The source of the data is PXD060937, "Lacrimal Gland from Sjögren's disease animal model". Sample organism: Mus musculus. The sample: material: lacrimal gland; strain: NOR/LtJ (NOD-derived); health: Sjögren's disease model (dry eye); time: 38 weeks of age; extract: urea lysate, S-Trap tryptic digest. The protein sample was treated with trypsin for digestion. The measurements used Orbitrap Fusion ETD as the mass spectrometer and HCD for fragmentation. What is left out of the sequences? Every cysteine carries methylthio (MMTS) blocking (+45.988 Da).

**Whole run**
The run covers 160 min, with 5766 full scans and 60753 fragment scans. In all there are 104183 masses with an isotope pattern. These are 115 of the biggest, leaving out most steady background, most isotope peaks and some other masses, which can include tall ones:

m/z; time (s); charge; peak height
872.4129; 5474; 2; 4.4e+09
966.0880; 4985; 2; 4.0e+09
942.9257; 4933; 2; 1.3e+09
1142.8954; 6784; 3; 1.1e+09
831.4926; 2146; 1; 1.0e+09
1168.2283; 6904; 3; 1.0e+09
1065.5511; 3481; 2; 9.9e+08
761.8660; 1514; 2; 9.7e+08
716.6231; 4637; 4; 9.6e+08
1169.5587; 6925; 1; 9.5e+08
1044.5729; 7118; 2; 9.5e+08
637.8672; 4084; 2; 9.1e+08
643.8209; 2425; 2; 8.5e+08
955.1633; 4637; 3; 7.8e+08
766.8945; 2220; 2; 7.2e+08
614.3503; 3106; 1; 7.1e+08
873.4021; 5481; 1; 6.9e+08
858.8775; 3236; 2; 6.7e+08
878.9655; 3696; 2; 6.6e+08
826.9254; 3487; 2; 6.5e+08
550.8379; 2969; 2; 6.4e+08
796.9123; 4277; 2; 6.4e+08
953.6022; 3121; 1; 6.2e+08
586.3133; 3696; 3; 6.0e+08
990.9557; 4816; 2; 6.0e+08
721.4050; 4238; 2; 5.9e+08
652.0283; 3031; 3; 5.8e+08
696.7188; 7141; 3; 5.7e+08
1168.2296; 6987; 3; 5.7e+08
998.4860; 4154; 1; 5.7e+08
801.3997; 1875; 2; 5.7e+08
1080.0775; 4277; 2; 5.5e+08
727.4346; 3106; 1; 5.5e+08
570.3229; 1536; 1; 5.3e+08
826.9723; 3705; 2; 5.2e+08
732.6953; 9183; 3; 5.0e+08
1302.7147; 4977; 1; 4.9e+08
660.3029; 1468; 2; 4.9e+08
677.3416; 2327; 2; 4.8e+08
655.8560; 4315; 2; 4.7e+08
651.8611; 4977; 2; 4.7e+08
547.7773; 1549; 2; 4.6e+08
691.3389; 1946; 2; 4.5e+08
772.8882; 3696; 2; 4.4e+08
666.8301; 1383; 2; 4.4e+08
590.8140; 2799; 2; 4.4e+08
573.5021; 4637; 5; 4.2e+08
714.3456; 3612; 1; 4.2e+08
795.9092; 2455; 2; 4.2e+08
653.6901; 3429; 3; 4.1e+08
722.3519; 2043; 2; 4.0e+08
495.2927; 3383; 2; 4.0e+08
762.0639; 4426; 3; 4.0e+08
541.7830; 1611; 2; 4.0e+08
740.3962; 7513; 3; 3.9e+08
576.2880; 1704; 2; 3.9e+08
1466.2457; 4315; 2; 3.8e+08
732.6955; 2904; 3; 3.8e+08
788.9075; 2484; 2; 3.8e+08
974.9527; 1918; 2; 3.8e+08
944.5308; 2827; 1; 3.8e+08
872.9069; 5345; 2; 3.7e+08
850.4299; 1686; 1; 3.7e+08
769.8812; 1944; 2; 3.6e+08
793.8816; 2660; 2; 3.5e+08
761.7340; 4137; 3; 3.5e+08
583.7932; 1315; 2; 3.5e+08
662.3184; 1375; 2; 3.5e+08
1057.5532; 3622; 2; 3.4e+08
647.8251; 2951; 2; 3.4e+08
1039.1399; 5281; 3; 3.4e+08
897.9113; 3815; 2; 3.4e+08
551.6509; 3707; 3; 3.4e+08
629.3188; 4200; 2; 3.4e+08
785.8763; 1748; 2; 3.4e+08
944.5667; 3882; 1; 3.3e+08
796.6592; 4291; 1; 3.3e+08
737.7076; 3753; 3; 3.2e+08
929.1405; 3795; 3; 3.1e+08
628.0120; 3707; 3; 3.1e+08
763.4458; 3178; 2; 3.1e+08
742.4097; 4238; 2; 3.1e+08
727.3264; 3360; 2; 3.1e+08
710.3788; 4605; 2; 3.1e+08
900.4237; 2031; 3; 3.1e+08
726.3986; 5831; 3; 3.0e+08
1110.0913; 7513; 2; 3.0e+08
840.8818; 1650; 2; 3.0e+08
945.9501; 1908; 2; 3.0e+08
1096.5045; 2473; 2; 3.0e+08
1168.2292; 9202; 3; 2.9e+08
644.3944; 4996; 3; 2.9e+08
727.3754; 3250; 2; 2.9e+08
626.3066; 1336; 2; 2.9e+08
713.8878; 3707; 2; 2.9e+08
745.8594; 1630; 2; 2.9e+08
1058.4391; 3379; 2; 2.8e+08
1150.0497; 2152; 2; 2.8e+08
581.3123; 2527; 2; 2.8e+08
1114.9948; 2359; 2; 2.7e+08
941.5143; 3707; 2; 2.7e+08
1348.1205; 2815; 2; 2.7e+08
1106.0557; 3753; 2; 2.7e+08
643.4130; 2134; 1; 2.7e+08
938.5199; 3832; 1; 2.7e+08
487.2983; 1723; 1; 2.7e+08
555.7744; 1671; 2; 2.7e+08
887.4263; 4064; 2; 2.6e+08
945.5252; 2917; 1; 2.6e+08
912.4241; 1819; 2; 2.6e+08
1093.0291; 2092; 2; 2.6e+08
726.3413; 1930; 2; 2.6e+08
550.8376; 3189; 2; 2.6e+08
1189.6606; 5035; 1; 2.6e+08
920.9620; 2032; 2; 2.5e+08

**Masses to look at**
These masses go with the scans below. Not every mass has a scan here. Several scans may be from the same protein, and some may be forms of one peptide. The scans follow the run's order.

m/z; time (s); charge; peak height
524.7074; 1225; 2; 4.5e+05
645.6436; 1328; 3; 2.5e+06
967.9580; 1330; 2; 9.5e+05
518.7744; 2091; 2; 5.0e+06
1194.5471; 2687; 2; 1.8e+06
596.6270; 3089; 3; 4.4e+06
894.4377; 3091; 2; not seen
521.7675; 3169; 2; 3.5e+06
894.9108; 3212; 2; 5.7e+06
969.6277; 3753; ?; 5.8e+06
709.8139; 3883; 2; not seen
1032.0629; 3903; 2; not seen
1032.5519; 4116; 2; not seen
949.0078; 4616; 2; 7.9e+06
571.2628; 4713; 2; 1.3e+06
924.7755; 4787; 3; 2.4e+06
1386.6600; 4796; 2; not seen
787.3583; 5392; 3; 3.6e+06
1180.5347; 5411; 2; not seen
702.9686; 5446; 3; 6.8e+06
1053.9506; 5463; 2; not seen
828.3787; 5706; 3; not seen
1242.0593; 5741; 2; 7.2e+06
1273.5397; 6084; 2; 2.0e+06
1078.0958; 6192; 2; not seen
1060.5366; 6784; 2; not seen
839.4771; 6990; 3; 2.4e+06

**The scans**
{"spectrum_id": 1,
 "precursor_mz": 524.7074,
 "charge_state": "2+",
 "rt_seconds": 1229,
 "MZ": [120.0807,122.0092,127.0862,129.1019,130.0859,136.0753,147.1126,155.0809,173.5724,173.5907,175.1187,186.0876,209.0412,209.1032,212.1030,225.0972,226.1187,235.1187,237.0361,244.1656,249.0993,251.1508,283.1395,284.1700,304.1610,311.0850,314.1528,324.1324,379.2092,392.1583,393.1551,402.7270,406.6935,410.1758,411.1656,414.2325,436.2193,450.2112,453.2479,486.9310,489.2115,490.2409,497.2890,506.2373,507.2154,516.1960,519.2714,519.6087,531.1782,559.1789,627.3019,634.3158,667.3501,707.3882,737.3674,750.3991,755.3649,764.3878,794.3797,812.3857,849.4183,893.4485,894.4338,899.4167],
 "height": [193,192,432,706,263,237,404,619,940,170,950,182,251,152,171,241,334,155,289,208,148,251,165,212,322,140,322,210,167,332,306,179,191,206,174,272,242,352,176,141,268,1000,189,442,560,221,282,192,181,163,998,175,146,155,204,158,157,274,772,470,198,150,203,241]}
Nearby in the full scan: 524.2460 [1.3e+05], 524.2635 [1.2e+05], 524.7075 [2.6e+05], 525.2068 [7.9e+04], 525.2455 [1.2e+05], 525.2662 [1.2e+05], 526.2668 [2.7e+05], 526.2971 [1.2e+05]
Top candidate: CSGQHWER
Assignment confidence: secure, 99%
Protein: Stromal cell-derived factor 2-like protein 1 (Sdf2l1, Q9ESP1)
Peak assignments: a1 = 122.0092 | y1 = 175.1187 | a2 = 209.0412 | b2 = 237.0361 | y2 = 304.1610 | y4(2+) = 314.1528 | y6(2+) = 406.6935 | internal SGQH = 410.1758 | y7(2+) = 450.2112 | y3 = 490.2409 | parent-17(2+) = 516.1960 | a5 = 531.1782 | b5 = 559.1789 | y4 = 627.3019 | y5 = 755.3649 | y6-18 = 794.3797 | y6 = 812.3857 | y7 = 899.4167

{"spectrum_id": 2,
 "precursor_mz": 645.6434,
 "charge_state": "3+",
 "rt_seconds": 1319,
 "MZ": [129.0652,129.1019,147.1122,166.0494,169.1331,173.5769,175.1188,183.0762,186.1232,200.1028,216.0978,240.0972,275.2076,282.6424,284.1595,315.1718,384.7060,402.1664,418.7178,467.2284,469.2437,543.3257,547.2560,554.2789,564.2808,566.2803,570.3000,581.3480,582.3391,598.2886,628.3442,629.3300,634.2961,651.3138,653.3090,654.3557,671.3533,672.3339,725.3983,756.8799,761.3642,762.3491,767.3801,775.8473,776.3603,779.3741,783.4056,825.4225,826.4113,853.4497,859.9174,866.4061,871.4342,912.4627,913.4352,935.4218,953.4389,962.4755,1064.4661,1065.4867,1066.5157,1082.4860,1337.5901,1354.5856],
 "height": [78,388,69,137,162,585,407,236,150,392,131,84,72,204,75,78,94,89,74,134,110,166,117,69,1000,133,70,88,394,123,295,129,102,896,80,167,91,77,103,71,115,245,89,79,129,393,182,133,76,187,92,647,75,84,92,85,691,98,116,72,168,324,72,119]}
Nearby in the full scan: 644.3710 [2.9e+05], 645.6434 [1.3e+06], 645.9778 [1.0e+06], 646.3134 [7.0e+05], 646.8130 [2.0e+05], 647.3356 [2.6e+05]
Top candidate: AQGKPVSGQESSQSPYER
Assignment confidence: secure, 99%
Protein: Protein transport protein Sec31A (Sec31a, Q3UPL0)
Peak assignments: y1 = 175.1188 | b2-17 = 183.0762 | internal GK = 186.1232 | b2 = 200.1028 | internal SQ = 216.0978 | b3-17 = 240.0972 | y4(2+) = 282.6424 | internal PVS = 284.1595 | internal SGQE = 402.1664 | b9-17(2+) = 418.7178 | y3 = 467.2284 | internal PVSGQ = 469.2437 | y4-17 = 547.2560 | y4 = 564.2808 | b6 = 581.3480 | internal PVSGQE = 598.2886 | b13-17(2+) = 634.2961 | y5 = 651.3138 | b8 = 725.3983 | y6-18 = 761.3642 | y6-17 = 762.3491 | y14(2+) = 775.8473 | y6 = 779.3741 | b9 = 853.4497 | y16-17(2+) = 859.9174 | y7 = 866.4061 | y8-18 = 935.4218 | y8 = 953.4389 | y9-18 = 1064.4661 | y9 = 1082.4860 | y12-17 = 1337.5901 | y12 = 1354.5856

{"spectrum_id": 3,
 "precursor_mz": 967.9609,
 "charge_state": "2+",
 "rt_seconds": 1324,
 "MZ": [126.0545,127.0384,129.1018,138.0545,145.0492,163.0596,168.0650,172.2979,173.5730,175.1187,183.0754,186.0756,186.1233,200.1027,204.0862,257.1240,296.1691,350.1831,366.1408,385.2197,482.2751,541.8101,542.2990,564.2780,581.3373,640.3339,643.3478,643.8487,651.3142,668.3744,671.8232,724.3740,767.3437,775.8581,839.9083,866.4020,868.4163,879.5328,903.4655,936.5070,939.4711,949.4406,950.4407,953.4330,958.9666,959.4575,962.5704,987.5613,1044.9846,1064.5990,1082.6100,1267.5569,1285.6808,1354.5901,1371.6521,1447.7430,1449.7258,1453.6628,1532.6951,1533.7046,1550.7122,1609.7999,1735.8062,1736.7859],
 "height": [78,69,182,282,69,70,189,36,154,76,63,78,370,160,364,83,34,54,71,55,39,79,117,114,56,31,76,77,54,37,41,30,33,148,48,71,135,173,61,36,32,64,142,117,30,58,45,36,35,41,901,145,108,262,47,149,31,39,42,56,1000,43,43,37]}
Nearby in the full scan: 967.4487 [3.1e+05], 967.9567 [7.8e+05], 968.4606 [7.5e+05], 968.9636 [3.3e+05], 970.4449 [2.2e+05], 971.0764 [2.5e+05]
Same neutral mass as scan 2, at another charge and at about the same time. Recurring here: that scan's b6, y1, y4, y5, y7, y8, y12 and y14(2+).
Top candidate: AQGKPVSGQESSQSPYER
Assignment confidence: secure, 99%
Protein: Protein transport protein Sec31A (Sec31a, Q3UPL0)
Peak assignments: y1 = 175.1187 | b2-17 = 183.0754 | internal GK = 186.1233 | b2 = 200.1027 | b3 = 257.1240 | b4 = 385.2197 | b5 = 482.2751 | y4 = 564.2780 | b6 = 581.3373 | y5 = 651.3142 | b7 = 668.3744 | y14-17(2+) = 767.3437 | y14(2+) = 775.8581 | y15(2+) = 839.9083 | y7 = 866.4020 | y16(2+) = 868.4163 | y8 = 953.4330 | parent-18(2+) = 958.9666 | parent-17(2+) = 959.4575 | y11 = 1267.5569 | y12 = 1354.5901 | b14 = 1371.6521 | y13 = 1453.6628 | y14-18 = 1532.6951 | y14-18 isotope = 1533.7046 | y14 = 1550.7122

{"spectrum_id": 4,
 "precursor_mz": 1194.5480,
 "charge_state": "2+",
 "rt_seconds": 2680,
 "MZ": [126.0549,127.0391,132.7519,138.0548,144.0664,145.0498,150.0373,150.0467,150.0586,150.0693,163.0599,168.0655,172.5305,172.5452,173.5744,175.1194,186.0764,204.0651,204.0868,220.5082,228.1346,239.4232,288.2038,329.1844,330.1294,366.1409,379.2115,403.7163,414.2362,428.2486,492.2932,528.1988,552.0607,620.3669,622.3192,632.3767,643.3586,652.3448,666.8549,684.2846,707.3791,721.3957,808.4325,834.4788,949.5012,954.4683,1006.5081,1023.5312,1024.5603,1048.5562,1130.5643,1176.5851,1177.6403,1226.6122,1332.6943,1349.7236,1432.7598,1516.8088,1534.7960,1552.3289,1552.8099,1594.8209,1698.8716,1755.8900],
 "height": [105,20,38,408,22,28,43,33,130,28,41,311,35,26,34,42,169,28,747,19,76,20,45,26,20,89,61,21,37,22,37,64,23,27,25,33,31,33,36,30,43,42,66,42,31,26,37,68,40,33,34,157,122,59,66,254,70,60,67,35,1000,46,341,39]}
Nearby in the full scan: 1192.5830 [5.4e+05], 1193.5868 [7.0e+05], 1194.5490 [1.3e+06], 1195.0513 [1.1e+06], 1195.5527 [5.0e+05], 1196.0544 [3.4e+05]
Top candidate: GVAVTN[+1038.3751]TSQLGFR
Assignment confidence: probable, 90%
Protein: P2X purinoceptor 4 (P2rx4, Q9JJX6)
Peak assignments: HexNAc fragment oxonium = 138.0548 | HexNAc fragment oxonium = 144.0664 | HexNAc-2H2O oxonium = 168.0655 | y1 = 175.1194 | HexNAc-H2O oxonium = 186.0764 | HexNAc oxonium = 204.0868 | b3 = 228.1346 | internal SQL = 329.1844 | HexHexNAc oxonium = 366.1409 | y3 = 379.2115 | b5 = 428.2486 | y4 = 492.2932 | Hex2HexNAc oxonium = 528.1988 | y6 = 707.3791 | y7 = 808.4325 | y9-17 = 1006.5081 | y9 = 1023.5312 | y11-17 = 1176.5851 | Y0 = 1349.7236 | Y1 = 1552.8099 | Y1+Fuc = 1698.8716 | Y2 = 1755.8900

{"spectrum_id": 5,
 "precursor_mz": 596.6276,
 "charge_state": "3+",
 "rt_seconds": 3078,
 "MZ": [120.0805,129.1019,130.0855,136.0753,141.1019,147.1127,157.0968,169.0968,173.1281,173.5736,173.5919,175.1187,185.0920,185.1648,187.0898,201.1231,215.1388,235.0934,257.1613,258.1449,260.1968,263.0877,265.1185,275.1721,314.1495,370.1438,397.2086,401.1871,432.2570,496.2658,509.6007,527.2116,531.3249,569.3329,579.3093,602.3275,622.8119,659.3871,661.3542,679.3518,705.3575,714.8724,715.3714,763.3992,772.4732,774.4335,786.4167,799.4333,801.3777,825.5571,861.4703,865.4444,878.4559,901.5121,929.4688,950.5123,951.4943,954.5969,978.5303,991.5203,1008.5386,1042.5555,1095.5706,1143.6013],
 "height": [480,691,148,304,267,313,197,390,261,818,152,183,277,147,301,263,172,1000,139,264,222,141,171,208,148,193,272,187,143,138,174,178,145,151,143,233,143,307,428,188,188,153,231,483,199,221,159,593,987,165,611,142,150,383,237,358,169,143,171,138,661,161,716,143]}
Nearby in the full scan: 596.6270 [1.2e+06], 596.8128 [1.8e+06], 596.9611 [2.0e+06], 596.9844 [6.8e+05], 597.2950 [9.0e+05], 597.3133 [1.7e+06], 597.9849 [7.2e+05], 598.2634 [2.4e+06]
Top candidate: CIPALDSLKPANEDQK
Assignment confidence: secure, 99%
Protein: 60 kDa heat shock protein, mitochondrial (Hspd1, P63038)
Peak assignments: y1-18 = 129.1019 | y1-17 = 130.0855 | y1 = 147.1127 | y3-17(2+) = 187.0898 | a2 = 235.0934 | y2-18 = 257.1613 | y2-17 = 258.1449 | b2 = 263.0877 | y2 = 275.1721 | internal PALD = 397.2086 | y7(2+) = 401.1871 | internal PANED = 527.2116 | y11(2+) = 622.8119 | y12(2+) = 679.3518 | y13(2+) = 714.8724 | y13(2+) isotope = 715.3714 | y14(2+) = 763.3992 | y7 = 801.3777 | y8 = 929.4688 | y9 = 1042.5555

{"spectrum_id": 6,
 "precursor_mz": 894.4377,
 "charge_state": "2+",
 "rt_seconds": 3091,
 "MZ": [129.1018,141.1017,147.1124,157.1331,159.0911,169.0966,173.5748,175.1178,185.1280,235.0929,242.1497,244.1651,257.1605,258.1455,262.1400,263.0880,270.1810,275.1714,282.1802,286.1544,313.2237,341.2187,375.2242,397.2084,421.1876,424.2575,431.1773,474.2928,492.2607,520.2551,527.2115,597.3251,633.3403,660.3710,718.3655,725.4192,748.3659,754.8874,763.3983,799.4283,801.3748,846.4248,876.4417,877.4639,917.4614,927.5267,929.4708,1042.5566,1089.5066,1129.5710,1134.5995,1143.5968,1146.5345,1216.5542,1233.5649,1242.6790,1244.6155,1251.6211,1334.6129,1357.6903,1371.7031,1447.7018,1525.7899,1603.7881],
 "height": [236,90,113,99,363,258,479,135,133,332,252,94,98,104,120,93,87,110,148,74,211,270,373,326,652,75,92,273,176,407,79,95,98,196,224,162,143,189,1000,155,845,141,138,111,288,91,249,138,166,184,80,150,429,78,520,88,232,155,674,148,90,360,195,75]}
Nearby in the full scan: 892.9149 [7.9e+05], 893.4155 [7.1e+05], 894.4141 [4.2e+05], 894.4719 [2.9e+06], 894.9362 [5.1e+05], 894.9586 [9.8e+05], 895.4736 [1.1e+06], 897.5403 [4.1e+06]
The same neutral mass as scan 5, at another charge and at about the same time. The peaks in common include scan 5's b2, y1, y2, y7, y8, y9 and y14(2+).
Top candidate: CIPALDSLKPANEDQK
Assignment confidence: secure, 99%
Protein: 60 kDa heat shock protein, mitochondrial (Hspd1, P63038)
Peak assignments: y1-18 = 129.1018 | y1 = 147.1124 | a2 = 235.0929 | y2-18 = 257.1605 | y2-17 = 258.1455 | b2 = 263.0880 | y2 = 275.1714 | internal IPA = 282.1802 | internal PALD = 397.2084 | b4 = 431.1773 | internal PANED = 527.2115 | internal PALDSL = 597.3251 | y14-17(2+) = 754.8874 | y14(2+) = 763.3983 | y7 = 801.3748 | y8 = 929.4708 | y9 = 1042.5566 | y10 = 1129.5710 | y11 = 1244.6155 | b12-18 = 1251.6211 | y12 = 1357.6903 | y14 = 1525.7899
Further peaks fit a co-eluting peptide: AIGVLTSGGDAQGMNAAVR (2+, m/z 894.46): y1 = 175.1178 | b2 = 185.1280 | b3 = 242.1497 | b4 = 341.2187 | y7 = 718.3655 | y8 = 846.4248 | y9 = 917.4614 | y11 = 1089.5066 | y12 = 1146.5345 | y13 = 1233.5649 | y14 = 1334.6129 | y15 = 1447.7018 | y17 = 1603.7881

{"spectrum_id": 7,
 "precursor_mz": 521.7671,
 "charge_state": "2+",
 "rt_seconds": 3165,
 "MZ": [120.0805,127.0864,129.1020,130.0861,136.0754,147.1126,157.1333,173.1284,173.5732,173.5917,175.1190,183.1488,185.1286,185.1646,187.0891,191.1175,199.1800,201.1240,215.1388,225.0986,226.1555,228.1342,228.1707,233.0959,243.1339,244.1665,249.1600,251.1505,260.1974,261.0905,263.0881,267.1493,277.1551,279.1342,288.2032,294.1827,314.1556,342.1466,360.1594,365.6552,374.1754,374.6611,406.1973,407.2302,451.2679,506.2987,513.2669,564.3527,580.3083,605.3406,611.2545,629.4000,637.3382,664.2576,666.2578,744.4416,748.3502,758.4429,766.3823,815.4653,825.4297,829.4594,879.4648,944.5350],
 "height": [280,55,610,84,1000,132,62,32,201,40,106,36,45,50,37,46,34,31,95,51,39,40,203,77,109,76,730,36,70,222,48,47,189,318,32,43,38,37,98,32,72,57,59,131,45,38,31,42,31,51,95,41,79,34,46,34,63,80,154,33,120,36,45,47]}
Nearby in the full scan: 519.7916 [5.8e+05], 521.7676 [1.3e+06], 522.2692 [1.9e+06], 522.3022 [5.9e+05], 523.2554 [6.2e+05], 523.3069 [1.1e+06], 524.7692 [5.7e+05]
Top candidate: YLEMVKPY
Assignment confidence: secure, 99%
Protein: Secretoglobin, family 2A, member 2 (Scgb2a2, J3KMP9)
Peak assignments: imm(Y) = 136.0754 | a2 = 249.1600 | b2 = 277.1551 | y2 = 279.1342 | internal EMV-18 = 342.1466 | internal EMV = 360.1594 | internal LEM = 374.1754 | b3 = 406.1973 | y3 = 407.2302 | y4 = 506.2987 | y5 = 637.3382 | y6 = 766.3823 | y7 = 879.4648

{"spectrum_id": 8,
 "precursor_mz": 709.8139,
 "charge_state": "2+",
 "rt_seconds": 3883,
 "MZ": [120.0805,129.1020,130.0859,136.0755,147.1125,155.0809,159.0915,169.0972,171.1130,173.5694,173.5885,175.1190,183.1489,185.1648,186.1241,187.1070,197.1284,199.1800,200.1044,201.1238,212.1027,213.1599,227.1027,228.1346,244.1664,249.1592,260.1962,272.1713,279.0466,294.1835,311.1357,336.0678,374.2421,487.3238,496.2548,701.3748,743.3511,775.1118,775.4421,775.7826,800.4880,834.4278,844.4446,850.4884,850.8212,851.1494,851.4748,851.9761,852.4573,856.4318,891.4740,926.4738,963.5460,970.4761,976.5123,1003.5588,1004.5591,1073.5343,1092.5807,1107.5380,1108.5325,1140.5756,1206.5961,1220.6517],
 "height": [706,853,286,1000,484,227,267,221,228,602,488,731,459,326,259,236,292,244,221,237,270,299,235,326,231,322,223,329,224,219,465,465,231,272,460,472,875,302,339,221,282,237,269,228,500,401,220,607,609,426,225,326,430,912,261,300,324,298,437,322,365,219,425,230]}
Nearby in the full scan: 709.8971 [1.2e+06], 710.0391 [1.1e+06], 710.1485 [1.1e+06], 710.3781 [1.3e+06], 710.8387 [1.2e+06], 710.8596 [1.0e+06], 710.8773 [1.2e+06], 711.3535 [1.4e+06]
Top candidate: CEGINISGNFYR
Assignment confidence: secure, 99%
Protein: Large ribosomal subunit protein uL13 (Rpl13a, P19253)
Peak assignments: imm(F) = 120.0805 | imm(Y) = 136.0755 | y1 = 175.1190 | b2 = 279.0466 | b3 = 336.0678 | y6 = 743.3511 | y7 = 856.4318 | y8 = 970.4761 | y10 = 1140.5756

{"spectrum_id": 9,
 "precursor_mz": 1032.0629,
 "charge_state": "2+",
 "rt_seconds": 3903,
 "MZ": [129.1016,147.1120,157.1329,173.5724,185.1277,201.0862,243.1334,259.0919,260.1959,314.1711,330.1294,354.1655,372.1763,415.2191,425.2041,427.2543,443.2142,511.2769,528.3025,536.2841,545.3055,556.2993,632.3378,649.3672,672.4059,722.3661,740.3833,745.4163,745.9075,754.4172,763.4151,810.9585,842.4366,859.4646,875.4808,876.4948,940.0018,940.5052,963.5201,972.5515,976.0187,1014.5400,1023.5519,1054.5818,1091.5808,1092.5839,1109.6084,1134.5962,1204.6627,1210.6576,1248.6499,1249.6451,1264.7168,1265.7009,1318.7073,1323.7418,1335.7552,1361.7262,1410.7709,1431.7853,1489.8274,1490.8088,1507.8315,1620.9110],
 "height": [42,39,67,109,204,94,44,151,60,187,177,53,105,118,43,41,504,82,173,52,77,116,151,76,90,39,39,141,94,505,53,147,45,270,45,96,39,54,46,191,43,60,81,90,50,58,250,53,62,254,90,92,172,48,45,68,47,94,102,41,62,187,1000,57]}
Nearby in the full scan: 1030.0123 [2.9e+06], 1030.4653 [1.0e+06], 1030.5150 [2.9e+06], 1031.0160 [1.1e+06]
Top candidate: LAEELPSLTHLNLSGNNLK
Assignment confidence: secure, 99%
Protein: Acidic leucine-rich nuclear phosphoprotein 32 family member B (Anp32b, Q9EST5)
Peak assignments: y1-18 = 129.1016 | y1 = 147.1120 | a2 = 157.1329 | b2 = 185.1277 | internal AE = 201.0862 | internal EL = 243.1334 | internal EE = 259.0919 | y2 = 260.1959 | b3 = 314.1711 | internal AEE = 330.1294 | internal EEL-18 = 354.1655 | internal EEL = 372.1763 | a4 = 415.2191 | b4-18 = 425.2041 | b4 = 443.2142 | a5 = 528.3025 | internal PSLTH = 536.2841 | y5 = 545.3055 | b5 = 556.2993 | y6 = 632.3378 | internal PSLTHL = 649.3672 | b7 = 740.3833 | y7 = 745.4163 | y14-17(2+) = 745.9075 | y14(2+) = 754.4172 | y15(2+) = 810.9585 | y8-17 = 842.4366 | y8 = 859.4646 | y16(2+) = 875.4808 | y17(2+) = 940.0018 | y17(2+) isotope = 940.5052 | y9 = 972.5515 | parent-17(2+) = 1023.5519 | b10 = 1091.5808 | y10-17 = 1092.5839 | y10 = 1109.6084 | b11 = 1204.6627 | y11 = 1210.6576 | b12 = 1318.7073 | y12 = 1323.7418 | y13 = 1410.7709 | b13 = 1431.7853 | y14-18 = 1489.8274 | y14-17 = 1490.8088 | y14 = 1507.8315 | y15 = 1620.9110

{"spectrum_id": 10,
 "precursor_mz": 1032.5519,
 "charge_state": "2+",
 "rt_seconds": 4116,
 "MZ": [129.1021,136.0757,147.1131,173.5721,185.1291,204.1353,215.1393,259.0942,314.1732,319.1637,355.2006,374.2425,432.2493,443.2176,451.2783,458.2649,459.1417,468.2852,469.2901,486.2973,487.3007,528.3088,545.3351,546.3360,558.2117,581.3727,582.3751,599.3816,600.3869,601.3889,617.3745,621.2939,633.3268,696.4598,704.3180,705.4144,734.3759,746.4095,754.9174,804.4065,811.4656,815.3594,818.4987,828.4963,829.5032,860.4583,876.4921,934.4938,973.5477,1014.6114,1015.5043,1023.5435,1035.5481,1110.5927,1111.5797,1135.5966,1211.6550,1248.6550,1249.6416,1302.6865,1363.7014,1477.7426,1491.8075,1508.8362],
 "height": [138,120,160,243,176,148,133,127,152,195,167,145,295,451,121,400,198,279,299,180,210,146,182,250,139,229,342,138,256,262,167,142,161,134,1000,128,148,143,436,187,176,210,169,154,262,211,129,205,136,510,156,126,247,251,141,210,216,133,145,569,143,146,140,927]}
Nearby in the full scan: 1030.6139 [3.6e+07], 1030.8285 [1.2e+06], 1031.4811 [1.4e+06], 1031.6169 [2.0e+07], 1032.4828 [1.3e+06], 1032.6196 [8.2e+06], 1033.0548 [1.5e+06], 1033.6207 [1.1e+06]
Against scan 9, the neutral mass is about 0.98 Da heavier. The peaks in common include scan 9's b2, b3, b4 and y1. Shifted by that mass: scan 9's y6 to 633.3268, y7 to 746.4095, y8 to 860.4583, y9 to 973.5477, y10 to 1110.5927.
Top candidate: LAEELPSLTHLNLSGN[+0.9840]NLK
Assignment confidence: probable, 95%
Protein: Acidic leucine-rich nuclear phosphoprotein 32 family member B (Anp32b, Q9EST5)
Peak assignments: y1-18 = 129.1021 | y1 = 147.1131 | b2 = 185.1291 | b3 = 314.1732 | y3 = 374.2425 | b4 = 443.2176 | y6 = 633.3268 | y7 = 746.4095 | y14(2+) = 754.9174 | y15(2+) = 811.4656 | y8 = 860.4583 | y9 = 973.5477 | parent-18(2+) = 1023.5435 | y10 = 1110.5927 | y11 = 1211.6550 | y14-17 = 1491.8075 | y14 = 1508.8362

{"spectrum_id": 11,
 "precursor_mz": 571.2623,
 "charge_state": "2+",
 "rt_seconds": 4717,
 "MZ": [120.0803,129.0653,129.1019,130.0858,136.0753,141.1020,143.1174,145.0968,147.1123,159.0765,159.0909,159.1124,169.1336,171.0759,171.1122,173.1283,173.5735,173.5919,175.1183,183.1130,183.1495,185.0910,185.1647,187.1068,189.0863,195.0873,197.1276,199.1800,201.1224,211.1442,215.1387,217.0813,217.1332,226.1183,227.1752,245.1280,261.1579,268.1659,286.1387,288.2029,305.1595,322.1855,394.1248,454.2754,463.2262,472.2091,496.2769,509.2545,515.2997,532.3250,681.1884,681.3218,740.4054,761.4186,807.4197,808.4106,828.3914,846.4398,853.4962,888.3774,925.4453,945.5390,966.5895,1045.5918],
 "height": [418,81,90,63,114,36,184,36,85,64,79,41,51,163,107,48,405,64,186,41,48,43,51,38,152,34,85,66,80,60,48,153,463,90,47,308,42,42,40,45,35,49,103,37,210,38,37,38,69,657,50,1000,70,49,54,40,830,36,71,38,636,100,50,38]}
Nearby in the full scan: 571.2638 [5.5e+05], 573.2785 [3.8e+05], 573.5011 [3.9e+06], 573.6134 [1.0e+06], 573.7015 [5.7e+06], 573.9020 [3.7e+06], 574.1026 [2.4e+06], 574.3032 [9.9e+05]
Top candidate: TDPFCPIFR
Assignment confidence: secure, 99%
Protein: P2X purinoceptor 4 (P2rx4, Q9JJX6)
Peak assignments: imm(F) = 120.0803 | y1 = 175.1183 | internal PI-28 = 183.1495 | a2 = 189.0863 | internal PI = 211.1442 | b2 = 217.0813 | internal PF-28 = 217.1332 | internal PF = 245.1280 | internal IF = 261.1579 | a3 = 286.1387 | y2-17 = 305.1595 | y2 = 322.1855 | internal PFC = 394.1248 | y7(2+) = 463.2262 | y4-17 = 515.2997 | y4 = 532.3250 | y5 = 681.3218 | y6 = 828.3914 | y7 = 925.4453

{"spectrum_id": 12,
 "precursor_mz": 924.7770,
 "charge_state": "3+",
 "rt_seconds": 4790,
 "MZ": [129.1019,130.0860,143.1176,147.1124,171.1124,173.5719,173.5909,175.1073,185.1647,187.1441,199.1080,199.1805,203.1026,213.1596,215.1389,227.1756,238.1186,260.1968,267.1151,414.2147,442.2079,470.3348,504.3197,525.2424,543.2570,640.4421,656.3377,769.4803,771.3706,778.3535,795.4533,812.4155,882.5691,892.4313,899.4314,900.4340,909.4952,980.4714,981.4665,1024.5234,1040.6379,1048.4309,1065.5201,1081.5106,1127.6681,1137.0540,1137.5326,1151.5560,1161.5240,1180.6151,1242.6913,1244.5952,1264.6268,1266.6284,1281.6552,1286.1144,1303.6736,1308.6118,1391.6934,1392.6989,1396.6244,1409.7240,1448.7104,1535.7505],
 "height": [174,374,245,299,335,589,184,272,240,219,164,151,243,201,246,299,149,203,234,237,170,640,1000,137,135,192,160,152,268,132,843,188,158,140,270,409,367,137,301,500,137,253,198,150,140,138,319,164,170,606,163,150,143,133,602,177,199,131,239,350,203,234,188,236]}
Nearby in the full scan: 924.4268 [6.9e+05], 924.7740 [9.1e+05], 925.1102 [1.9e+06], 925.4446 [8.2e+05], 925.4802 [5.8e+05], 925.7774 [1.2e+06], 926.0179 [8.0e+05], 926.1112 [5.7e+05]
Top candidate: TTPTGWTLDQCIQTGVDNPGHPFIK
Assignment confidence: probable, 90%
Protein: Creatine kinase U-type, mitochondrial (Ckmt1, P30275)
Peak assignments: y1-18 = 129.1019 | y1-17 = 130.0860 | y1 = 147.1124 | a2 = 175.1073 | b2 = 203.1026 | y2 = 260.1968 | internal PTGW = 442.2079 | y4 = 504.3197 | internal PTGWT = 543.2570 | internal PTGWTL = 656.3377 | y7 = 795.4533 | y16(2+) = 900.4340 | y8 = 909.4952 | y9 = 1024.5234 | y11 = 1180.6151 | y12-17 = 1264.6268 | y12 = 1281.6552 | y13-17 = 1392.6989 | y13 = 1409.7240
Further peaks fit a co-eluting peptide: VLTSGCDSSALEGLPLIK (2+, m/z 924.98): b2 = 213.1596 | y4 = 470.3348 | y6 = 640.4421 | y7 = 769.4803 | y8 = 882.5691 | y10 = 1040.6379 | y11 = 1127.6681 | y12 = 1242.6913 | y13 = 1391.6934 | y14 = 1448.7104 | y15 = 1535.7505

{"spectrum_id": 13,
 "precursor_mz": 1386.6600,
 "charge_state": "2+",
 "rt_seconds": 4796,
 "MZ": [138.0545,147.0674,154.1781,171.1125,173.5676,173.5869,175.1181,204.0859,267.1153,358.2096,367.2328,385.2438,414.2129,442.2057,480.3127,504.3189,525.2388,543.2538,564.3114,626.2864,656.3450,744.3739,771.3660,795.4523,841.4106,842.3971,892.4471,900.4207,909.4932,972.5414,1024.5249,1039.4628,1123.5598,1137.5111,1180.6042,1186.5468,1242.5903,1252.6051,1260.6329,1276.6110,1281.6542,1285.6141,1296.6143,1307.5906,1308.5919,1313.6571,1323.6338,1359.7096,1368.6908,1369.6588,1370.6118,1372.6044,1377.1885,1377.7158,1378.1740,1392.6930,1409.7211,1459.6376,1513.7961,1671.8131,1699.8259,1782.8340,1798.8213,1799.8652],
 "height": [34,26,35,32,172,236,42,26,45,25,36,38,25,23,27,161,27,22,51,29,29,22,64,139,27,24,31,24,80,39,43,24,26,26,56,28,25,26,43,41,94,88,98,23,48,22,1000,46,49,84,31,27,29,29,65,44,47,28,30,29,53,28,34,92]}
Same neutral mass as scan 12, at another charge and at about the same time. The peaks in common include scan 12's y4, y7, y8, y9, y11, y12, y13 and y16(2+).
Top candidate: TTPTGWTLDQCIQTGVDNPGHPFIK
Assignment confidence: probable, 90%
Protein: Creatine kinase U-type, mitochondrial (Ckmt1, P30275)
Peak assignments: internal PTGW = 442.2057 | y4 = 504.3189 | internal PTGWT = 543.2538 | b6-18 = 626.2864 | internal PTGWTL = 656.3450 | y7 = 795.4523 | y16(2+) = 900.4207 | y8 = 909.4932 | y9 = 1024.5249 | y11 = 1180.6042 | y21(2+) = 1186.5468 | y23-18(2+) = 1276.6110 | y12 = 1281.6542 | y23(2+) = 1285.6141 | y13-17 = 1392.6930 | y13 = 1409.7211 | y15 = 1671.8131 | y16-17 = 1782.8340 | y16 = 1799.8652

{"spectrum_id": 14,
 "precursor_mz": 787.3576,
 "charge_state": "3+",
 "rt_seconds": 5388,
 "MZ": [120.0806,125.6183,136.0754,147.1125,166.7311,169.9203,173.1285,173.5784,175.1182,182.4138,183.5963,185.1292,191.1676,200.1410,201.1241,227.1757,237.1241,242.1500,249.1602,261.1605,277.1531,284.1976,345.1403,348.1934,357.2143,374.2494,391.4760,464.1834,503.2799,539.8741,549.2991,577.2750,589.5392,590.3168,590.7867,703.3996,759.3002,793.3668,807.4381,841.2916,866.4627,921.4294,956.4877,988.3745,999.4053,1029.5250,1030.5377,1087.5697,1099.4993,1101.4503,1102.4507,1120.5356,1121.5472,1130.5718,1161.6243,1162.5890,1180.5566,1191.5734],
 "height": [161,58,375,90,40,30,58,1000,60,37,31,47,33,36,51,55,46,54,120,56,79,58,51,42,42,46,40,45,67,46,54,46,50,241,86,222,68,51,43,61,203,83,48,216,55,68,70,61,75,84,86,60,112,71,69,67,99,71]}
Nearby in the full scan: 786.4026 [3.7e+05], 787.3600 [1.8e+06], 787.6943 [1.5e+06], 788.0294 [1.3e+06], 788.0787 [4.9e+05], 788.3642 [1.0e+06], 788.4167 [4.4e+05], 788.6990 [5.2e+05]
Top candidate: NDPHLCDFIETYYLSEQVK
Assignment confidence: secure, 99%
Protein: Ferritin heavy chain (Fth1, P09528)
Peak assignments: imm(F) = 120.0806 | imm(Y) = 136.0754 | y1 = 147.1125 | internal SEQ = 345.1403 | y3-17 = 357.2143 | b4 = 464.1834 | y4 = 503.2799 | b5 = 577.2750 | y5 = 590.3168 | y6 = 703.3996 | internal PHLCDF = 759.3002 | b7 = 841.2916 | y7 = 866.4627 | b8 = 988.3745 | y8 = 1029.5250 | b9 = 1101.4503 | b9 isotope = 1102.4507 | y9 = 1130.5718

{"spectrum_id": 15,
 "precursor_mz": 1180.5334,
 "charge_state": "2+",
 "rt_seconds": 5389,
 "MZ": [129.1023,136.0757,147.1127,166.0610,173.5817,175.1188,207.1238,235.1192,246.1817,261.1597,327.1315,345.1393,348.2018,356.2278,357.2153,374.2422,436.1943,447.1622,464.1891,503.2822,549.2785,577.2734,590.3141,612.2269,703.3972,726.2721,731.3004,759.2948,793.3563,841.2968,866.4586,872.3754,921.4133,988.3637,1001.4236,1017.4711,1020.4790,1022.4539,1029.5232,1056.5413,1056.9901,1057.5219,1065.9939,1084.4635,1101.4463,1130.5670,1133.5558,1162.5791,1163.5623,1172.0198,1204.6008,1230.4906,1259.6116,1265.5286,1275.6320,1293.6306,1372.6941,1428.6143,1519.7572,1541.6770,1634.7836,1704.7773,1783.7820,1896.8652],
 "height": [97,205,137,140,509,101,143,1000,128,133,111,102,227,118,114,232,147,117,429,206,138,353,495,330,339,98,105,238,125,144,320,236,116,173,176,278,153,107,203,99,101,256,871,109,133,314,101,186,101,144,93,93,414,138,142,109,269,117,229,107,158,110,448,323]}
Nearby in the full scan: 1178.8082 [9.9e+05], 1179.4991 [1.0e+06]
Same neutral mass as scan 14, in a different charge state and at about the same time. Recurring here: that scan's b9, y1, y4, y5, y6, y7, y8 and y9.
Top candidate: NDPHLCDFIETYYLSEQVK
Assignment confidence: secure, 99%
Protein: Ferritin heavy chain (Fth1, P09528)
Peak assignments: y1-18 = 129.1023 | imm(Y) = 136.0757 | y1 = 147.1127 | internal PH-28 = 207.1238 | internal PH = 235.1192 | y2 = 246.1817 | internal FI = 261.1597 | b3 = 327.1315 | internal SEQ = 345.1393 | internal PHL = 348.2018 | y3-18 = 356.2278 | y3-17 = 357.2153 | y3 = 374.2422 | a4 = 436.1943 | b4-17 = 447.1622 | b4 = 464.1891 | y4 = 503.2822 | a5 = 549.2785 | b5 = 577.2734 | y5 = 590.3141 | internal PHLCD = 612.2269 | y6 = 703.3972 | b6 = 726.2721 | internal PHLCDF = 759.2948 | b7 = 841.2968 | y7 = 866.4586 | b8 = 988.3637 | y16(2+) = 1017.4711 | y8 = 1029.5232 | y17-18(2+) = 1056.9901 | y17(2+) = 1065.9939 | b9 = 1101.4463 | y9 = 1130.5670 | parent-17(2+) = 1172.0198 | b10 = 1230.4906 | y10 = 1259.6116 | y11 = 1372.6941 | y12 = 1519.7572 | y13 = 1634.7836 | y14 = 1783.7820 | y15 = 1896.8652

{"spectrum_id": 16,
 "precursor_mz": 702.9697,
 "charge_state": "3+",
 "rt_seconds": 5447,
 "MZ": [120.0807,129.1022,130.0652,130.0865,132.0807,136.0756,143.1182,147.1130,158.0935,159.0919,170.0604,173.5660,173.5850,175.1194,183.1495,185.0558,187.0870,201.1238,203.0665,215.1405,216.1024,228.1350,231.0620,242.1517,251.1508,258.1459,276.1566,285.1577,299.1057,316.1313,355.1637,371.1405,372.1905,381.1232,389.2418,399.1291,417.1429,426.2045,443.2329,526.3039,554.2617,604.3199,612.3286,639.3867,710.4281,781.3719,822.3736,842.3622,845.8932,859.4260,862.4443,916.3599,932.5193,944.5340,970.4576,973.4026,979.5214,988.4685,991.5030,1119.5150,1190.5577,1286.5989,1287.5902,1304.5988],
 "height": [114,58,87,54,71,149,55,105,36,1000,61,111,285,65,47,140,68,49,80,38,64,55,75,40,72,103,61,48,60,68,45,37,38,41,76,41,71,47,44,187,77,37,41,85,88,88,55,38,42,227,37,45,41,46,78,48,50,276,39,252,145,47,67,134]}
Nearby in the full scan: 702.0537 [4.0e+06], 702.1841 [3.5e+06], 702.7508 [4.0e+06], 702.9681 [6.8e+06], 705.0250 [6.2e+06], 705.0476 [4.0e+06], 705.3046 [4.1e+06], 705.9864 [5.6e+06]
Top candidate: DDWESGLNAMECALHLEK
Assignment confidence: secure, 99%
Protein: Ferritin heavy chain (Fth1, P09528)
Peak assignments: y1-18 = 129.1022 | y1-17 = 130.0865 | y1 = 147.1130 | imm(W) = 159.0919 | a2 = 203.0665 | internal LN = 228.1350 | b2 = 231.0620 | internal LH = 251.1508 | y2-18 = 258.1459 | y2 = 276.1566 | internal GLN = 285.1577 | internal WE = 316.1313 | internal SGLN = 372.1905 | y3 = 389.2418 | b3-18 = 399.1291 | b3 = 417.1429 | y4 = 526.3039 | y5 = 639.3867 | y6 = 710.4281 | y14(2+) = 781.3719 | y15(2+) = 845.8932 | y7 = 859.4260 | y8-18 = 970.4576 | y8 = 988.4685 | y9 = 1119.5150 | y10 = 1190.5577 | y11-18 = 1286.5989 | y11-17 = 1287.5902 | y11 = 1304.5988

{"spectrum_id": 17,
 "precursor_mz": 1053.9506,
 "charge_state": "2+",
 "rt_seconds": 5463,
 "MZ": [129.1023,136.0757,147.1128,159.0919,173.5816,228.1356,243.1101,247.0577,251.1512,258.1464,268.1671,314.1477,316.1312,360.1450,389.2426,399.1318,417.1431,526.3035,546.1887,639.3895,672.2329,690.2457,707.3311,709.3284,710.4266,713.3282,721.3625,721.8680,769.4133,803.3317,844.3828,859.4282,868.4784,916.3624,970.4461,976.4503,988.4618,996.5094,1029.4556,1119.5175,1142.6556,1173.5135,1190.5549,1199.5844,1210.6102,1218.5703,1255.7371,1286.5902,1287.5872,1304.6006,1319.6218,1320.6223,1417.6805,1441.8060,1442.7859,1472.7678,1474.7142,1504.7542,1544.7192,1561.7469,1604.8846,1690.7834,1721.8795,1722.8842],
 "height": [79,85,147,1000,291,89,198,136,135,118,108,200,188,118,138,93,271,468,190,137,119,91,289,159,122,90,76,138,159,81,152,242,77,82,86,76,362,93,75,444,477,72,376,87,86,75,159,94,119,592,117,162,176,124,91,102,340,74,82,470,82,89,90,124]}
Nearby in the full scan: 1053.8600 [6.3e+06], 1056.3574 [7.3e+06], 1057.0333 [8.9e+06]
The same neutral mass as scan 16, at another charge and at about the same time. Recurring here: scan 16's y4, y5, y6, y7, y8, y9, y10 and y11.
Top candidate: DDWESGLNAMECALHLEK
Assignment confidence: secure, 99%
Protein: Ferritin heavy chain (Fth1, P09528)
Peak assignments: y1-18 = 129.1023 | y1 = 147.1128 | imm(W) = 159.0919 | internal LN = 228.1356 | internal LH = 251.1512 | y2-18 = 258.1464 | internal WE = 316.1312 | y3 = 389.2426 | b3-18 = 399.1318 | b3 = 417.1431 | y4 = 526.3035 | b4 = 546.1887 | y5 = 639.3895 | b6-18 = 672.2329 | b6 = 690.2457 | y12(2+) = 709.3284 | y6 = 710.4266 | b7 = 803.3317 | y7 = 859.4282 | y8-18 = 970.4461 | y8 = 988.4618 | y9 = 1119.5175 | y10-17 = 1173.5135 | y10 = 1190.5549 | y11-18 = 1286.5902 | y11-17 = 1287.5872 | y11 = 1304.6006 | y12 = 1417.6805 | y13 = 1474.7142 | y14-17 = 1544.7192 | y14 = 1561.7469 | y15 = 1690.7834

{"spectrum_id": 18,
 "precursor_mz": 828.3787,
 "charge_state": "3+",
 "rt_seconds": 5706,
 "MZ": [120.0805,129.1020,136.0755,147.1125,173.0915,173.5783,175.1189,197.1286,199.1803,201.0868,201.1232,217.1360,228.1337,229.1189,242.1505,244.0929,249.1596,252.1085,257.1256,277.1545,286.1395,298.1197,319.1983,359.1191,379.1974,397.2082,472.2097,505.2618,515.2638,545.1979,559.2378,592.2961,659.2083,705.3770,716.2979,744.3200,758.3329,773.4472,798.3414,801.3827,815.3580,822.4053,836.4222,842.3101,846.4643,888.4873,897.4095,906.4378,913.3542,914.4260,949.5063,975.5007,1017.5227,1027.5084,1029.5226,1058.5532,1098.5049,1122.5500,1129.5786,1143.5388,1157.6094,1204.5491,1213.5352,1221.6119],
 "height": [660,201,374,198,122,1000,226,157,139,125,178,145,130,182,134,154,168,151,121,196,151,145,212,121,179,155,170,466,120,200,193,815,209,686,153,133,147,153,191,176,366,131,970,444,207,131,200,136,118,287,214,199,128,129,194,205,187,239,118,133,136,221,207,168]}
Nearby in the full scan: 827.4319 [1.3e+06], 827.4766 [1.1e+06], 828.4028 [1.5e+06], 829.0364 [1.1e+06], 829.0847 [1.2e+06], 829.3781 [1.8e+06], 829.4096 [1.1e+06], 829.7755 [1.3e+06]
Top candidate: AEGSDVANAVLDGADCIMLSGETAK
Assignment confidence: secure, 99%
Protein: Pyruvate kinase PKM (Pkm, P52480)
Peak assignments: y1-18 = 129.1020 | y1 = 147.1125 | a2 = 173.0915 | b2 = 201.0868 | y2-17 = 201.1232 | internal DGA = 244.0929 | internal ANA = 257.1256 | internal DVA = 286.1395 | y3 = 319.1983 | internal DGAD = 359.1191 | y5 = 505.2618 | b6 = 559.2378 | y6 = 592.2961 | y7 = 705.3770 | b8 = 744.3200 | b9 = 815.3580 | y8 = 836.4222 | b10 = 914.4260 | y9 = 949.5063 | b11 = 1027.5084 | y10 = 1098.5049 | y11 = 1213.5352

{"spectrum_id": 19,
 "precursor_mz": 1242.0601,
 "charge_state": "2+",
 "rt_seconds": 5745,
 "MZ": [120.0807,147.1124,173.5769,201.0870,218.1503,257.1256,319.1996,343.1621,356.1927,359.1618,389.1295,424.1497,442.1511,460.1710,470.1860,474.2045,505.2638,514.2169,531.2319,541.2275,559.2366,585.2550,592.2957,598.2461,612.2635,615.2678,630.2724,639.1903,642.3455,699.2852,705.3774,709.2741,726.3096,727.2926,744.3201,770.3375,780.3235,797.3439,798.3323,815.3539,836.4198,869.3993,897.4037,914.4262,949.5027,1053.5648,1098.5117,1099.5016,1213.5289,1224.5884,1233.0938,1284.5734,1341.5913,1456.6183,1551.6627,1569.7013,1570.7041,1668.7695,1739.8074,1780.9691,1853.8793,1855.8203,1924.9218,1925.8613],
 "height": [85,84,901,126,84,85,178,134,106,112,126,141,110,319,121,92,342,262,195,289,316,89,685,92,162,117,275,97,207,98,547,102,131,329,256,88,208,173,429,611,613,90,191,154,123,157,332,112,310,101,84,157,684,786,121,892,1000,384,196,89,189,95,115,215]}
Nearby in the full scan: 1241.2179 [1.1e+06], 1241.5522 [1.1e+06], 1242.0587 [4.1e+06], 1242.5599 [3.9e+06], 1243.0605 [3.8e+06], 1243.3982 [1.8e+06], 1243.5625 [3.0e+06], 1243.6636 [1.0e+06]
The same neutral mass as scan 18, in a different charge state. Recurring here: scan 18's y3, y5, y6, y7, y8, y9, y10 and y11.
Top candidate: AEGSDVANAVLDGADCIMLSGETAK
Assignment confidence: secure, 99%
Protein: Pyruvate kinase PKM (Pkm, P52480)
Peak assignments: y1 = 147.1124 | b2 = 201.0870 | y2 = 218.1503 | internal ANA = 257.1256 | y3 = 319.1996 | internal VANA = 356.1927 | internal EGSD = 389.1295 | b5-18 = 442.1511 | b5 = 460.1710 | y5 = 505.2638 | b6-18 = 541.2275 | b6 = 559.2366 | y6 = 592.2957 | b7-18 = 612.2635 | b7 = 630.2724 | y7 = 705.3774 | b8-18 = 726.3096 | b8-17 = 727.2926 | b8 = 744.3201 | b9-18 = 797.3439 | b9-17 = 798.3323 | b9 = 815.3539 | y8 = 836.4198 | b10-17 = 897.4037 | b10 = 914.4262 | y9 = 949.5027 | y10 = 1098.5117 | y11 = 1213.5289 | y12 = 1284.5734 | y13 = 1341.5913 | y14 = 1456.6183 | y15 = 1569.7013 | y15 isotope = 1570.7041 | y16 = 1668.7695 | y17 = 1739.8074

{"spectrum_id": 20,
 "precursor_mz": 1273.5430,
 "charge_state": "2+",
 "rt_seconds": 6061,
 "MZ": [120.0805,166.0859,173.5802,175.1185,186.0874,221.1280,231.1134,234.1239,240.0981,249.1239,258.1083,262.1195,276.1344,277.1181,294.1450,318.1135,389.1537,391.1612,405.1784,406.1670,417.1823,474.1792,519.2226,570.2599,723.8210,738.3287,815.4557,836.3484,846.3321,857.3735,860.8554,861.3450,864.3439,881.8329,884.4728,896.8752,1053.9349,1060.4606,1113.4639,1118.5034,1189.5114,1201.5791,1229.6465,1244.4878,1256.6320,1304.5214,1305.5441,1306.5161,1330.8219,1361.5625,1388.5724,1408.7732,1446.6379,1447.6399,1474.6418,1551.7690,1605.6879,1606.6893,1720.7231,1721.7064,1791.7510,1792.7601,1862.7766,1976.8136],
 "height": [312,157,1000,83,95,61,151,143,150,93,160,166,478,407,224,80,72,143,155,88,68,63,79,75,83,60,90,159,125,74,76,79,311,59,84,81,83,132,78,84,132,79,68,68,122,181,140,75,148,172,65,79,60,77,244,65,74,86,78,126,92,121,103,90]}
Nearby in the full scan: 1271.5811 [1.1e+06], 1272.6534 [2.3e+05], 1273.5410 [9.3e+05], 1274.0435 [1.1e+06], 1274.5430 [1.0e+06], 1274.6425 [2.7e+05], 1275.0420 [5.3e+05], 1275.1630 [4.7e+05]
Top candidate: FTLDCTHPVEDGIMDAANFEQF
Assignment confidence: secure, 99%
Protein: Large ribosomal subunit protein eL22 (Rpl22, P67984)
Peak assignments: imm(F) = 120.0805 | y1 = 166.0859 | internal AN = 186.0874 | a2 = 221.1280 | b2-18 = 231.1134 | internal NF-28 = 234.1239 | internal EQ-18 = 240.0981 | b2 = 249.1239 | internal EQ = 258.1083 | internal NF = 262.1195 | y2-18 = 276.1344 | y2-17 = 277.1181 | y2 = 294.1450 | internal MDA = 318.1135 | internal NFE = 391.1612 | y3-18 = 405.1784 | y3-17 = 406.1670 | internal DGIM = 417.1823 | internal NFEQ = 519.2226 | y4 = 570.2599 | a7 = 836.3484 | b7-18 = 846.3321 | b15(2+) = 860.8554 | b7 = 864.3439 | b19-17(2+) = 1053.9349 | b9 = 1060.4606 | b10 = 1189.5114 | b11 = 1304.5214 | b12 = 1361.5625 | a13 = 1446.6379 | a13 isotope = 1447.6399 | b13 = 1474.6418 | b14 = 1605.6879 | b14 isotope = 1606.6893 | b15 = 1720.7231 | b16 = 1791.7510 | b16 isotope = 1792.7601 | b17 = 1862.7766 | b18 = 1976.8136

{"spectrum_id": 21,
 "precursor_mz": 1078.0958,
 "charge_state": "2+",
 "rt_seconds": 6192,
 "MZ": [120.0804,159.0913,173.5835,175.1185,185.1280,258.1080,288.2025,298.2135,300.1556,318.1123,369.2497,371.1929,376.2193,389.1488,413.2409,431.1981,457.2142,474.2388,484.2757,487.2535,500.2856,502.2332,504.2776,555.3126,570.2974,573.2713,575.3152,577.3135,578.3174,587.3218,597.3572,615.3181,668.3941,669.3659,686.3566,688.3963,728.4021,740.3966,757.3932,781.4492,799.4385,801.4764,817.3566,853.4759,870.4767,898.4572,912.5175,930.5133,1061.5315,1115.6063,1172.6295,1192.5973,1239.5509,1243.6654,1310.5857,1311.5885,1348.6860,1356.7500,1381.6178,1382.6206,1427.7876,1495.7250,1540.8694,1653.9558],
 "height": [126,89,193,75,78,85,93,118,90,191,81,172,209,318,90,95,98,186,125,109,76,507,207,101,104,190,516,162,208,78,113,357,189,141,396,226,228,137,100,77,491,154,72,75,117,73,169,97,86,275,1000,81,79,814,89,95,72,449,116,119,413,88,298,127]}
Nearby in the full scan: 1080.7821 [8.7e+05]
Top candidate: MADAIILAIAGGQELLAQTQK
Assignment confidence: secure, 99%
Protein: Protein transport protein Sec31A (Sec31a, Q3UPL0)
Peak assignments: internal AI = 185.1280 | internal QE = 258.1080 | internal AII = 298.2135 | internal DAI = 300.1556 | b3 = 318.1123 | internal LAIA = 369.2497 | internal QEL = 371.1929 | y3 = 376.2193 | b4 = 389.1488 | internal DAII = 413.2409 | a5 = 474.2388 | internal QELL = 484.2757 | y4-17 = 487.2535 | b5 = 502.2332 | y4 = 504.2776 | y5 = 575.3152 | a6 = 587.3218 | b6 = 615.3181 | y6 = 688.3963 | b7 = 728.4021 | b8 = 799.4385 | y7 = 801.4764 | b9 = 912.5175 | y10 = 1115.6063 | y11 = 1172.6295 | y12 = 1243.6654 | y13 = 1356.7500 | y14 = 1427.7876 | y15 = 1540.8694 | y16 = 1653.9558

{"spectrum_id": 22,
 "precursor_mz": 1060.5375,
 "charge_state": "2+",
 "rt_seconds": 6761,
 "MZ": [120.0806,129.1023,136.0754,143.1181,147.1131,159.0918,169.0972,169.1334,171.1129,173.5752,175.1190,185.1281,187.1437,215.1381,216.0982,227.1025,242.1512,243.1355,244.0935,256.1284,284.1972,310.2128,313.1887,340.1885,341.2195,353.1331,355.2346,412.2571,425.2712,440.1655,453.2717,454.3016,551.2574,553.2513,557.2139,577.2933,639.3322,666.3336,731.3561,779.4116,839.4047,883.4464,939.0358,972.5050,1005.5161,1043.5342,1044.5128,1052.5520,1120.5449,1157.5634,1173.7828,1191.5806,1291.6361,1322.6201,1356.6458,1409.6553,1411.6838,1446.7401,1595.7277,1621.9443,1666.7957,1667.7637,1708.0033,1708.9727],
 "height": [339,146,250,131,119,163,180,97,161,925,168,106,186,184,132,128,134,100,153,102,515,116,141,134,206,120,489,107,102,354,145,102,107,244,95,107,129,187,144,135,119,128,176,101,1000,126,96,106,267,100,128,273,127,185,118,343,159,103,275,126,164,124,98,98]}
Top candidate: GILAVAWSMADPELLLSCGK
Assignment confidence: secure, 99%
Protein: Protein transport protein Sec31A (Sec31a, Q3UPL0)
Peak assignments: y1-18 = 129.1023 | a2 = 143.1181 | y1 = 147.1131 | imm(W) = 159.0918 | b2 = 171.1129 | internal LA = 185.1281 | internal EL-28 = 215.1381 | internal PE = 227.1025 | internal AVA = 242.1512 | internal EL = 243.1355 | b3 = 284.1972 | internal PEL = 340.1885 | y3 = 353.1331 | b4 = 355.2346 | y4 = 440.1655 | internal PELL = 453.2717 | b5 = 454.3016 | y5 = 553.2513 | y6 = 666.3336 | y7 = 779.4116 | y9 = 1005.5161 | y10 = 1120.5449 | y11 = 1191.5806 | y12 = 1322.6201 | y13 = 1409.6553 | y14 = 1595.7277

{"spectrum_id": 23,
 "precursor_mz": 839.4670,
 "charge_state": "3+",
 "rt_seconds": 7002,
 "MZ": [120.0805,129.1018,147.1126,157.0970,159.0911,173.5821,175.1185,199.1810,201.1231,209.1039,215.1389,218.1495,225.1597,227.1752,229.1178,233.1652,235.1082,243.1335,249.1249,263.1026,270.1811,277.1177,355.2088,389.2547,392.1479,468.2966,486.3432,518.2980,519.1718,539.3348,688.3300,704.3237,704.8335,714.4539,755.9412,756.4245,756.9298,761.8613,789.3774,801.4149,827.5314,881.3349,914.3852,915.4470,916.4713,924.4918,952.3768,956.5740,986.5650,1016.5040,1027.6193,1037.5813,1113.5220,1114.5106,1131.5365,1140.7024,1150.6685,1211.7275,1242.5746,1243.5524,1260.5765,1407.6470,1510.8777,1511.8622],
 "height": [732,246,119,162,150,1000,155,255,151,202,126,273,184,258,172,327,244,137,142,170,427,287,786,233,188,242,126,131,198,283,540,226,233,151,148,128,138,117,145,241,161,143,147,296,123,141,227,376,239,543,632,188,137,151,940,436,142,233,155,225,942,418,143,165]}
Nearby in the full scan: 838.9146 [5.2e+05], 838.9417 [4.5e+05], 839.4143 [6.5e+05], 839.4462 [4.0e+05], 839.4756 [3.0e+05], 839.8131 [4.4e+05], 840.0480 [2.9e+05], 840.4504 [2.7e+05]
Top candidate: unidentified

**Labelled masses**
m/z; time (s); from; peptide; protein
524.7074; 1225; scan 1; CSGQHWER; Sdf2l1
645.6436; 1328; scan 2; AQGKPVSGQESSQSPYER; Sec31a
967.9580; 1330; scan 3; AQGKPVSGQESSQSPYER; Sec31a
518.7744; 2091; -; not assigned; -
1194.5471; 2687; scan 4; GVAVTN[+1038.3751]TSQLGFR; P2rx4
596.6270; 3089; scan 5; CIPALDSLKPANEDQK; Hspd1
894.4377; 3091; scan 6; CIPALDSLKPANEDQK; Hspd1
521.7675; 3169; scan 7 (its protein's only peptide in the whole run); YLEMVKPY; Scgb2a2 (rests on one peptide)
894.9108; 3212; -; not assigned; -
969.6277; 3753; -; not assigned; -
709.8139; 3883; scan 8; CEGINISGNFYR; Rpl13a
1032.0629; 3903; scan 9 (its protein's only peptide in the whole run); LAEELPSLTHLNLSGNNLK; Anp32b (rests on one peptide)
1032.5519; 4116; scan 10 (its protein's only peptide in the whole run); LAEELPSLTHLNLSGN[+0.9840]NLK; Anp32b (rests on one peptide)
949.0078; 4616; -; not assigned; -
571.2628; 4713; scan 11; TDPFCPIFR; P2rx4
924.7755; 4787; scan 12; TTPTGWTLDQCIQTGVDNPGHPFIK; Ckmt1
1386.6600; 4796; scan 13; TTPTGWTLDQCIQTGVDNPGHPFIK; Ckmt1
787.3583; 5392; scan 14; NDPHLCDFIETYYLSEQVK; Fth1
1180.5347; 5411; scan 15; NDPHLCDFIETYYLSEQVK; Fth1
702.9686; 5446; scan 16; DDWESGLNAMECALHLEK; Fth1
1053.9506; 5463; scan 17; DDWESGLNAMECALHLEK; Fth1
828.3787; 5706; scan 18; AEGSDVANAVLDGADCIMLSGETAK; Pkm
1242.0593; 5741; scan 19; AEGSDVANAVLDGADCIMLSGETAK; Pkm
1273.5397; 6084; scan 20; FTLDCTHPVEDGIMDAANFEQF; Rpl22
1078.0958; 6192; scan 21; MADAIILAIAGGQELLAQTQK; Sec31a
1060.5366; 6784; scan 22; GILAVAWSMADPELLLSCGK; Sec31a
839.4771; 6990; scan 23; not assigned; -

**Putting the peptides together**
- Scans 2, 3, 21 and 22: 3 peptides of Protein transport protein Sec31A (Sec31a, Q3UPL0). These scans cover residues 262-281, 594-614 and 788-805 of its 1230 residues.
- Scans 4 and 11: 2 peptides of P2X purinoceptor 4 (P2rx4, Q9JJX6). These scans cover residues 70-82 and 223-231 of its 388 residues.
- Scans 14, 15, 16 and 17: 2 peptides of Ferritin heavy chain (Fth1, P09528). These scans cover residues 92-109 and 126-144 of its 182 residues.